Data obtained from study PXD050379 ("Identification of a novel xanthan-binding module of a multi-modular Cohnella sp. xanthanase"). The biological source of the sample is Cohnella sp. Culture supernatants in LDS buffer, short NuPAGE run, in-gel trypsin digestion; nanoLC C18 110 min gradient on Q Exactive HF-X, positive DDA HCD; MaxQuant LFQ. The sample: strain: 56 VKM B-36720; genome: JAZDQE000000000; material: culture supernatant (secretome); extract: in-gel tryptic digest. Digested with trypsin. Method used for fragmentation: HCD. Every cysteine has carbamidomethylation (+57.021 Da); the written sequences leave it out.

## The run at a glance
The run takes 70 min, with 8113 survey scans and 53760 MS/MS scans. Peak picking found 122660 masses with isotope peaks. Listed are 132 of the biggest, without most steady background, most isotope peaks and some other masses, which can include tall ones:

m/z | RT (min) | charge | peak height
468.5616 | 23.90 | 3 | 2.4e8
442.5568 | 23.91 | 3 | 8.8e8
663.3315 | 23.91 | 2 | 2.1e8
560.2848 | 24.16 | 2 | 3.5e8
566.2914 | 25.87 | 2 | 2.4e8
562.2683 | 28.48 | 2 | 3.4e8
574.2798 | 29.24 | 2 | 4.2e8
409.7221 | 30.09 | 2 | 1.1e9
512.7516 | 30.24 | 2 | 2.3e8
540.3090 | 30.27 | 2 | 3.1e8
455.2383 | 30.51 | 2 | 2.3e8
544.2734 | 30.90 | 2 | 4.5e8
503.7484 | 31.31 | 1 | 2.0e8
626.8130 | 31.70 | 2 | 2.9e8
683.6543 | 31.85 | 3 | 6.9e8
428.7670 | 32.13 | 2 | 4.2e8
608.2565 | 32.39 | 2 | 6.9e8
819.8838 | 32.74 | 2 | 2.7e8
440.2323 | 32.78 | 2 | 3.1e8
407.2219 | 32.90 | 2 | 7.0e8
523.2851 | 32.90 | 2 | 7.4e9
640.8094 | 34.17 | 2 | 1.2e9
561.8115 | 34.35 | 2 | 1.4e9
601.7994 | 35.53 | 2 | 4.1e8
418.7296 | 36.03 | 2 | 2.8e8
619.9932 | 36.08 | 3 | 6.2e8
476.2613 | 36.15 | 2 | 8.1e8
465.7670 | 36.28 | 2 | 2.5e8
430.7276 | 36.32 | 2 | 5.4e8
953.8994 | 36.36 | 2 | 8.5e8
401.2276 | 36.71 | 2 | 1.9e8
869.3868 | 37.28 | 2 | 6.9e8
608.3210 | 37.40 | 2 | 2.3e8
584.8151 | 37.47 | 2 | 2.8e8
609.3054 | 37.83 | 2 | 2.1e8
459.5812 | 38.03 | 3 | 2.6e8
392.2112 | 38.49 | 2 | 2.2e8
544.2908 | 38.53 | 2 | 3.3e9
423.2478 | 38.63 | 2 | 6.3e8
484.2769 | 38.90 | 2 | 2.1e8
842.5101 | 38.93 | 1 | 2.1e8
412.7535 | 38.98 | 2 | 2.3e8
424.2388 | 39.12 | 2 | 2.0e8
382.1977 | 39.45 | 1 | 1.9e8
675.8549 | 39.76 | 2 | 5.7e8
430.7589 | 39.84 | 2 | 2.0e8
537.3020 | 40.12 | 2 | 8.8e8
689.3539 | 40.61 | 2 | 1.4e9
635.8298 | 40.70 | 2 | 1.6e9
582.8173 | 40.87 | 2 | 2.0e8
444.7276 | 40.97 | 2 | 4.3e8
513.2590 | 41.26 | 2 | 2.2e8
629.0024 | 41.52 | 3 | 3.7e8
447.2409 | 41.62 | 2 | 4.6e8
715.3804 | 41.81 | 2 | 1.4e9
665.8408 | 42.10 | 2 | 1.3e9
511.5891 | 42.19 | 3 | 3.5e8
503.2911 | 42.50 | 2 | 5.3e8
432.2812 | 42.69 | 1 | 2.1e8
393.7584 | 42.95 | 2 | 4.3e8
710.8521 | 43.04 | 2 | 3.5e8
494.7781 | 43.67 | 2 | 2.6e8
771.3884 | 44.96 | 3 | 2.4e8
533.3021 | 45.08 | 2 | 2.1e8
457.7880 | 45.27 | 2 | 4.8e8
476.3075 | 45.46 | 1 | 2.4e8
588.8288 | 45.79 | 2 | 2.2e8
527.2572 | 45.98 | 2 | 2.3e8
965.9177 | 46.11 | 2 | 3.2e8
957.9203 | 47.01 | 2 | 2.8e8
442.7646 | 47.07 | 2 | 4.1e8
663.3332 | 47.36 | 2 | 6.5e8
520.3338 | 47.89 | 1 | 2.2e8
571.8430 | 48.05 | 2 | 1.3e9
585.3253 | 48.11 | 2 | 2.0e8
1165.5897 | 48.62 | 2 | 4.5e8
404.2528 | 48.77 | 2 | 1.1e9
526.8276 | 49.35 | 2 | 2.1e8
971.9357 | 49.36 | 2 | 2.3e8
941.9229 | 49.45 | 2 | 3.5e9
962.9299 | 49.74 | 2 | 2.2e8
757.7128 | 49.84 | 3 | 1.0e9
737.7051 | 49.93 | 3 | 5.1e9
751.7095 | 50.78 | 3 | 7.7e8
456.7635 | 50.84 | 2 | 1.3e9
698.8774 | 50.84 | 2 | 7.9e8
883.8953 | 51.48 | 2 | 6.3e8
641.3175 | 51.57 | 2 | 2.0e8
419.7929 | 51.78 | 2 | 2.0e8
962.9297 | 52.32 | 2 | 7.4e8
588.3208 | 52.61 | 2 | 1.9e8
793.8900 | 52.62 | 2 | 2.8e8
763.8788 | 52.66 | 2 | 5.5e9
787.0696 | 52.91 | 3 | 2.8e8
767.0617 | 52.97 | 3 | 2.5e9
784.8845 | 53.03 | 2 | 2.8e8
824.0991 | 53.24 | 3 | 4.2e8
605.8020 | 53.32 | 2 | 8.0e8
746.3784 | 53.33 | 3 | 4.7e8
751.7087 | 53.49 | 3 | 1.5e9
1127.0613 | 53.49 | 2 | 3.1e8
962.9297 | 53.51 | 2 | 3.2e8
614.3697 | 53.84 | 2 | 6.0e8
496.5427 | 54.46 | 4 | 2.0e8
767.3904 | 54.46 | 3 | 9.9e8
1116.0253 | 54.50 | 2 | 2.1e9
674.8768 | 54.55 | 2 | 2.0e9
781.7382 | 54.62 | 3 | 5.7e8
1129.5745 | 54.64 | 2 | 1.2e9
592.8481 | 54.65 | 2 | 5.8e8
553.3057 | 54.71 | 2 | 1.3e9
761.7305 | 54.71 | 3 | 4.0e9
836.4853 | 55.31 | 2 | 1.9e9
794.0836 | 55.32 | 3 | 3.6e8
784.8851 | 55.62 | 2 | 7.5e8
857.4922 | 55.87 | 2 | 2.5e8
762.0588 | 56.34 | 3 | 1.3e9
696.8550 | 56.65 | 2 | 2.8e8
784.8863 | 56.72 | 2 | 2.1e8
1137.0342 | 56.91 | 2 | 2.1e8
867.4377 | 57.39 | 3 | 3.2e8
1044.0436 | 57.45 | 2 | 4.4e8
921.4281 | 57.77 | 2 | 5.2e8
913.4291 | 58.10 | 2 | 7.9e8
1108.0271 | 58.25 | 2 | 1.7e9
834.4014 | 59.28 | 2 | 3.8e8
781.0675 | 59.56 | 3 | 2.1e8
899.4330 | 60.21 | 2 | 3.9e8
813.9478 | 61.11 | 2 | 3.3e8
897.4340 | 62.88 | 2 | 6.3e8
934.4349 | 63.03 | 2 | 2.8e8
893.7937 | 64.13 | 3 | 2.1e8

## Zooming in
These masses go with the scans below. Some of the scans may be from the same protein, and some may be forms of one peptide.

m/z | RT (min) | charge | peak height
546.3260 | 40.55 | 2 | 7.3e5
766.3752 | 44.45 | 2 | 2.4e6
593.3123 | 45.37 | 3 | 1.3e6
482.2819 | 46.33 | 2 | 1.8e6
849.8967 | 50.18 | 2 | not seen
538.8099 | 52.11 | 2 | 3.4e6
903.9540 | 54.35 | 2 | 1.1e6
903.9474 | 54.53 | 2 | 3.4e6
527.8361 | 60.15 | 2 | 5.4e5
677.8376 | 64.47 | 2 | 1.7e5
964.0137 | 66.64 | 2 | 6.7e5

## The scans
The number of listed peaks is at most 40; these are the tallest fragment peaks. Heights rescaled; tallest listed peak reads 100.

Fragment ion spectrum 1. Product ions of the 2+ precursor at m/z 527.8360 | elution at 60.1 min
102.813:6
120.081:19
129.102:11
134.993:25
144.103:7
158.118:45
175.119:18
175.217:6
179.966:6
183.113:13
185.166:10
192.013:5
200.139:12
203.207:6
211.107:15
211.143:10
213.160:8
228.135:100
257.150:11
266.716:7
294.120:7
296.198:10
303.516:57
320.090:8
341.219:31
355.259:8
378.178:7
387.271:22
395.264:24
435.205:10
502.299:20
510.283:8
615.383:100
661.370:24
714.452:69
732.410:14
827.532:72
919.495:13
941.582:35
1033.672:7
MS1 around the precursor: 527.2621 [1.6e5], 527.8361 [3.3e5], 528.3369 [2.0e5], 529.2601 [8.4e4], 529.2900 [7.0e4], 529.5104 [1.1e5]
Proposed peptide: INLVLDVLR
How sure: 0.99
Source protein: 4-diphosphocytidyl-2-C-methyl-D-erythritol kinase (ispE, A0ABT6TRG4, Cohnella hashimotonis)
Peak annotations:
y5 615.383
b2 228.135
y7 827.532
y6 714.452
y8 941.582
b3 341.219
y3 387.271
y4 502.299
y1 175.119
b2-NH3 211.107
a2 200.139
internal LV-CO 185.166
internal LV 213.160

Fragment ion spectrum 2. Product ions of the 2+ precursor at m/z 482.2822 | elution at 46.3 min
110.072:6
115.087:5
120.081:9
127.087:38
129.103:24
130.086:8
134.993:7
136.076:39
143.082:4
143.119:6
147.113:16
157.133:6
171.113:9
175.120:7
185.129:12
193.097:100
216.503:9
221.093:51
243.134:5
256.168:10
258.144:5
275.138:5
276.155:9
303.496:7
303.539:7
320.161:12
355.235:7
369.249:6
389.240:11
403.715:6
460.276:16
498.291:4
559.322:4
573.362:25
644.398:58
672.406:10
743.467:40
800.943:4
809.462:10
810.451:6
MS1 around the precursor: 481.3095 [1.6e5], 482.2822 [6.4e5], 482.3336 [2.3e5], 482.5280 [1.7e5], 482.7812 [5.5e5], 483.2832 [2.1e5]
Proposed peptide: GYVALALEK
How sure: 0.99
Source protein: Chitobiase/beta-hexosaminidase C-terminal domain-containing protein (KB449_24030, A0ABT6TQE6, Cohnella hashimotonis)
Peak annotations:
a2 193.097
y6 644.398
b2 221.093
y7 743.467
Y immonium 136.076
y5 573.362
y1-H2O 129.103
y4 460.276
y1 147.113
b3 320.161
internal AL 185.129
y3 389.240
internal ALA 256.168
internal VA 171.113
y2 276.155
y1-NH3 130.086
internal VALA 355.235
internal AL-CO 157.133
internal VA-CO 143.119
internal ALAL 369.249
y2-H2O 258.144
internal LE 243.134

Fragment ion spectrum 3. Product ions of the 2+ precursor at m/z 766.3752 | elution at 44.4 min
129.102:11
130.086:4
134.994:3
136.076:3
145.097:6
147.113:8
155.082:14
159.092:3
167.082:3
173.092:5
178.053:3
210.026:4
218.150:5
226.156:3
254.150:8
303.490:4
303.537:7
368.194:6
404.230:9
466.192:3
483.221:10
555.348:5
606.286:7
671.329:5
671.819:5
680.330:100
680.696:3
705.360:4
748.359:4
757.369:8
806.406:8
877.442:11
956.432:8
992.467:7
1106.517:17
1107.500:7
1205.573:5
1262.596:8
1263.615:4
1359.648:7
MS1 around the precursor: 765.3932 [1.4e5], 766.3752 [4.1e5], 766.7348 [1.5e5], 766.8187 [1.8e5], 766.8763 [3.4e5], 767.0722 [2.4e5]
Proposed peptide: ATPGVNDATVSDWAK
How sure: 0.99
Source protein: Chitobiase/beta-hexosaminidase C-terminal domain-containing protein (KB449_24030, A0ABT6TQE6, Cohnella hashimotonis)
Peak annotations:
y13^2 680.330
y10 1106.517
b2-H2O 155.082
y1-H2O 129.102
y8 877.442
internal PGVND 483.221
y3 404.230
y7 806.406
y1 147.113
y12 1262.596
internal PGV 254.150
precursor-H2O^2 757.369
y13 1359.648
y5 606.286
y9 992.467
internal PGVN 368.194
a2 145.097
y2 218.150
b2 173.092
y13-H2O^2 671.329
y13-NH3^2 671.819
y11 1205.573
y6 705.360
y1-NH3 130.086
W immonium 159.092

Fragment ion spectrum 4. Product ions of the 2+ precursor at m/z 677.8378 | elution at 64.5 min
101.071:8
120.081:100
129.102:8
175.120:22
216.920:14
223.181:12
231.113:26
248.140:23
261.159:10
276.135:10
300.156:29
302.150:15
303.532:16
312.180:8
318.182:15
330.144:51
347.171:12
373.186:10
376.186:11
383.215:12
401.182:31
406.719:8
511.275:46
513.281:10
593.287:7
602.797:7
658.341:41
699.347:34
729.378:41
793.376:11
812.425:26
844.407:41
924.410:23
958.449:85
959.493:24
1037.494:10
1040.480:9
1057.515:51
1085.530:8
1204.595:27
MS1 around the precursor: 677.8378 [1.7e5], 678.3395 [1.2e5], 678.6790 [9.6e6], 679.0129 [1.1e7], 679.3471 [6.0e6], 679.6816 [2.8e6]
Proposed peptide: GLFLMEAMWTR
How sure: 0.80
Source protein: Gfo/Idh/MocA family oxidoreductase (KB449_25630, A0ABT6TNQ2, Cohnella hashimotonis), if the peptide is right
Peak annotations:
F immonium 120.081
y7 924.410
y1 175.120
b3 318.182
y6 793.376
y8 1037.494
y4 593.287
Looks chimeric with: QFAALADLFVNDAFGAAHR/3 at m/z 678.68, with b2 276.135, y2 312.180, b3 347.171, y3 383.215, y5 511.275, y6 658.341, y7 729.378, y8 844.407, y9 958.449, y10 1057.515, y11 1204.595

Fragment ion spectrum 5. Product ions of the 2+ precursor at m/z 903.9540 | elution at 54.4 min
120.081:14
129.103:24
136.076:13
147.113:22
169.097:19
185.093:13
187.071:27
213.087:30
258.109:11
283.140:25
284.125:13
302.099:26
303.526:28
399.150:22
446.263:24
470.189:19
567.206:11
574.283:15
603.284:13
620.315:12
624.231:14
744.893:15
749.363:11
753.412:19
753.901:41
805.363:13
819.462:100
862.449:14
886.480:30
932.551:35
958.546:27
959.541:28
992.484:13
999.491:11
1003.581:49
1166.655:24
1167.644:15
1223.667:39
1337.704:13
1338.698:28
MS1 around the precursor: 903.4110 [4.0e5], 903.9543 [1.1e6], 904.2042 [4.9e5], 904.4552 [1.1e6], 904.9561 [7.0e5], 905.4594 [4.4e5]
Proposed peptide: ADDPANGYALPYIEAVK
How sure: 0.99
Source protein: a variant or close relative of Chitobiase/beta-hexosaminidase C-terminal domain-containing protein (KB449_24030, A0ABT6TQE6, Cohnella hashimotonis)
Peak annotations:
y7 819.462
y9 1003.581
y11 1223.667
y8 932.551
internal DP 213.087
b2 187.071
b3 302.099
internal PAN 283.140
y1-H2O 129.103
y4 446.263
y10 1166.655
y1 147.113
b4 399.150
internal PA 169.097
y14^2 753.412
b5 470.189
y14-NH3^2 744.893
b7-NH3 624.231
internal DPA 284.125
y12 1337.704
internal DP-CO 185.093
Y immonium 136.076
b6-NH3 567.206

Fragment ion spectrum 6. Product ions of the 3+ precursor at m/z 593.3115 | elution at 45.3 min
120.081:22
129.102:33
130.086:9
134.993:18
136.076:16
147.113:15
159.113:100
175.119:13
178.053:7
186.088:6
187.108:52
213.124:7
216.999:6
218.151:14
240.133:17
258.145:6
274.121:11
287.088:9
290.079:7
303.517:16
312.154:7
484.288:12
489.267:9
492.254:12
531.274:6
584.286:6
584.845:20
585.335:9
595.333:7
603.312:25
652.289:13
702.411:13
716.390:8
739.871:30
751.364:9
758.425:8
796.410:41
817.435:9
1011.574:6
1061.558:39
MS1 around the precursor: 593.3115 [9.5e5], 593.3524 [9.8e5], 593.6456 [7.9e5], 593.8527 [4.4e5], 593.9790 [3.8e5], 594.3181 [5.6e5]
Proposed peptide: SVLCEKPFTINAAEAK
How sure: 0.99
Source protein: Gfo/Idh/MocA family oxidoreductase (KB449_25630, A0ABT6TNQ2, Cohnella hashimotonis)
Peak annotations:
a2 159.113
b2 187.108
y14^2 796.410
y10 1061.558
y1-H2O 129.102
y13^2 739.871
y6 603.312
F immonium 120.081
internal EK-H2O 240.133
y1 147.113
y2 218.151
internal LC 274.121
y1-NH3 130.086
y5 489.267
y8 817.435
y7 716.390
y11^2 595.333
internal CE 290.079
internal EK 258.145
y14^3 531.274
internal NA 186.088

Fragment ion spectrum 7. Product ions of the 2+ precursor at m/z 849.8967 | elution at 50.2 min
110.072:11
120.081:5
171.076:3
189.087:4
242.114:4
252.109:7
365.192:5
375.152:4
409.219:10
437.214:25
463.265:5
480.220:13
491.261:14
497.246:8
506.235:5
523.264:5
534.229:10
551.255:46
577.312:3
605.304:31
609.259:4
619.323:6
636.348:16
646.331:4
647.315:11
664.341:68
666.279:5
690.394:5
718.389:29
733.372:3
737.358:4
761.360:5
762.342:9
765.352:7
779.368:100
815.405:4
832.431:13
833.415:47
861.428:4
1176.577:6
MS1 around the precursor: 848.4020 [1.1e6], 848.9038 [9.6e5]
Proposed peptide: TSADFSDLQDLDAATK with an M+1 precursor
How sure: 0.85
Source protein: Chitobiase/beta-hexosaminidase C-terminal domain-containing protein (KB449_24030, A0ABT6TQE6, Cohnella hashimotonis)
Peak annotations:
y11 1176.577
F immonium 120.081
b4 375.152
y8 861.428
b6 609.259
b2 189.087
b3-H2O 242.114
b2-H2O 171.076
y7 733.372

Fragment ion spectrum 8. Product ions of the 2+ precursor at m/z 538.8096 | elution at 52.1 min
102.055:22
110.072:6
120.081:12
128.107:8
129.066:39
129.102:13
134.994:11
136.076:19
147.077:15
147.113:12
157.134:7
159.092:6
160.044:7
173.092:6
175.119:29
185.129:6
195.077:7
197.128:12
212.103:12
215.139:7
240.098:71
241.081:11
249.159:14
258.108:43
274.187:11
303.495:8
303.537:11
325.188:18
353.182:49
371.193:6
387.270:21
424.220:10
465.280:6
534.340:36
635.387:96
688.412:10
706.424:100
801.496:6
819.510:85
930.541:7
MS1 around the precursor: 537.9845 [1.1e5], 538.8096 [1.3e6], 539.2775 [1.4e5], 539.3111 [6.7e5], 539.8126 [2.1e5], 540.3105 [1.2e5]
Proposed peptide: EQLATFLVR
How sure: 0.99
Source protein: Chitobiase/beta-hexosaminidase C-terminal domain-containing protein (KB449_24030, A0ABT6TQE6, Cohnella hashimotonis)
Peak annotations:
y6 706.424
y5 635.387
y7 819.510
b2-H2O 240.098
b3-H2O 353.182
b2 258.108
y4 534.340
y1 175.119
a1 102.055
y3 387.270
F immonium 120.081
b2-NH3 241.081
y2 274.187
b4-H2O 424.220
y6-H2O 688.412
internal LA-CO 157.134
y8-NH3 930.541
internal LA 185.129
y7-H2O 801.496
b3 371.193
y8-H2O^2 465.280
internal AT 173.092

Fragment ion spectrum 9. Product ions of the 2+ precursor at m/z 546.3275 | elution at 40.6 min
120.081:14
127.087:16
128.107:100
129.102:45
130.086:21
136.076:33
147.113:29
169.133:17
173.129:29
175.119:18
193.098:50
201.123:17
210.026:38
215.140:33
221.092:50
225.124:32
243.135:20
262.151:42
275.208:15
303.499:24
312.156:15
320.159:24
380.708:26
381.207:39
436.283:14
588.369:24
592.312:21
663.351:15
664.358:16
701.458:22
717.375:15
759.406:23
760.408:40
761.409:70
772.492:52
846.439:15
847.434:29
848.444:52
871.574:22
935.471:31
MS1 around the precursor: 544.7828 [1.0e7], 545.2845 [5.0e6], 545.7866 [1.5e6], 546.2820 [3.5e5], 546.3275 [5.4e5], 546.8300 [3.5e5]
Against scan 2, this peptide measures about 128.09 Da heavier. Recurring here: that scan's b2, b3 and y1. Shifted by that mass: that scan's y4 to 588.369 (y5 here), y5 to 701.458 (y6 here), y6 to 772.492 (y7 here), y7 to 871.574 (y8 here).
Proposed peptide: GYVALALEKK
How sure: 0.99
Source protein: Chitobiase/beta-hexosaminidase C-terminal domain-containing protein (KB449_24030, A0ABT6TQE6, Cohnella hashimotonis)
Peak annotations:
y7 772.492
a2 193.098
b2 221.092
y1-H2O 129.102
Y immonium 136.076
y1 147.113
y5 588.369
b3 320.159
y6 701.458
y8 871.574
y1-NH3 130.086
y2 275.208
y8^2 436.283

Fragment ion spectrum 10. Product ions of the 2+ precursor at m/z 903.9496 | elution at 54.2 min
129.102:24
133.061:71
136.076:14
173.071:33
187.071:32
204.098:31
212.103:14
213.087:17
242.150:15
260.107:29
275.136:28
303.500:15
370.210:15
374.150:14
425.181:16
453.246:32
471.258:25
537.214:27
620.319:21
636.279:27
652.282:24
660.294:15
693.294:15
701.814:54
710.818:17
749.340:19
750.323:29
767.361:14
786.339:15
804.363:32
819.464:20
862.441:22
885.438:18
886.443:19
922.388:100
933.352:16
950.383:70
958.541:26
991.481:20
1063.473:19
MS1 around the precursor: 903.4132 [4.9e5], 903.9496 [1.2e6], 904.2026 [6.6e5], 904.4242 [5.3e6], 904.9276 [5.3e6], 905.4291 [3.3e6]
Proposed peptide: ADDPANGYALPYIEAVK
How sure: 0.60
Source protein: a variant or close relative of Chitobiase/beta-hexosaminidase C-terminal domain-containing protein (KB449_24030, A0ABT6TQE6, Cohnella hashimotonis), if the peptide is right
Peak annotations:
b2 187.071
y1-H2O 129.102
y7 819.464
Y immonium 136.076

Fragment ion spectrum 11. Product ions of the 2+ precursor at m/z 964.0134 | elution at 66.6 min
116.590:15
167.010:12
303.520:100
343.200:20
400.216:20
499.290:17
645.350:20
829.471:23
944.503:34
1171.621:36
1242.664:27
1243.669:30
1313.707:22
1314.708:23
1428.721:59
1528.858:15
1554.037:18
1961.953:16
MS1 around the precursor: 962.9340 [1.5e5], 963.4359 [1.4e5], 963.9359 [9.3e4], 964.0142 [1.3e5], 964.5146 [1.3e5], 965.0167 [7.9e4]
Proposed peptide: AGITGVDAANLDAILDELR
How sure: 0.99
Source protein: Chitobiase/beta-hexosaminidase C-terminal domain-containing protein (KB449_24030, A0ABT6TQE6, Cohnella hashimotonis)
Peak annotations:
y13 1428.721
y10 1171.621
y8 944.503
y11 isotope 1243.669
y11 1242.664
y7 829.471
y12 isotope 1314.708
y12 1313.707
y5 645.350
b4 343.200
b5 400.216
b6 499.290

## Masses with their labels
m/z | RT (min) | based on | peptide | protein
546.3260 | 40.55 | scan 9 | GYVALALEKK | Chitobiase/beta-hexosaminidase C-terminal domain-containing protein (A0ABT6TQE6)
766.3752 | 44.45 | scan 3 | ATPGVNDATVSDWAK | Chitobiase/beta-hexosaminidase C-terminal domain-containing protein (A0ABT6TQE6)
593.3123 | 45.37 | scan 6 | SVLCEKPFTINAAEAK | Gfo/Idh/MocA family oxidoreductase (A0ABT6TNQ2)
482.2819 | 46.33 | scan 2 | GYVALALEK | Chitobiase/beta-hexosaminidase C-terminal domain-containing protein (A0ABT6TQE6)
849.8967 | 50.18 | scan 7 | TSADFSDLQDLDAATK with an M+1 precursor | Chitobiase/beta-hexosaminidase C-terminal domain-containing protein (A0ABT6TQE6)
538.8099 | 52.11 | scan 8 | EQLATFLVR | Chitobiase/beta-hexosaminidase C-terminal domain-containing protein (A0ABT6TQE6)
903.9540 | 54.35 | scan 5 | ADDPANGYALPYIEAVK | a variant or close relative of Chitobiase/beta-hexosaminidase C-terminal domain-containing protein (A0ABT6TQE6)
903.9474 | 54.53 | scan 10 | ADDPANGYALPYIEAVK (uncertain) | a variant or close relative of Chitobiase/beta-hexosaminidase C-terminal domain-containing protein (A0ABT6TQE6), if the peptide is right
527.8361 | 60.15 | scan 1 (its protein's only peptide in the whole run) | INLVLDVLR | ispE (rests on one peptide)
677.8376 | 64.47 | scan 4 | GLFLMEAMWTR (uncertain) | Gfo/Idh/MocA family oxidoreductase (A0ABT6TNQ2), if the peptide is right
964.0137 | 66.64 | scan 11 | AGITGVDAANLDAILDELR | Chitobiase/beta-hexosaminidase C-terminal domain-containing protein (A0ABT6TQE6)

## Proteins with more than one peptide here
- Scans 2, 3, 5, 7, 8, 9 and 11: 7 peptides of Chitobiase/beta-hexosaminidase C-terminal domain-containing protein (KB449_24030, A0ABT6TQE6, Cohnella hashimotonis) or of its close relatives. Scan 10 may belong here too.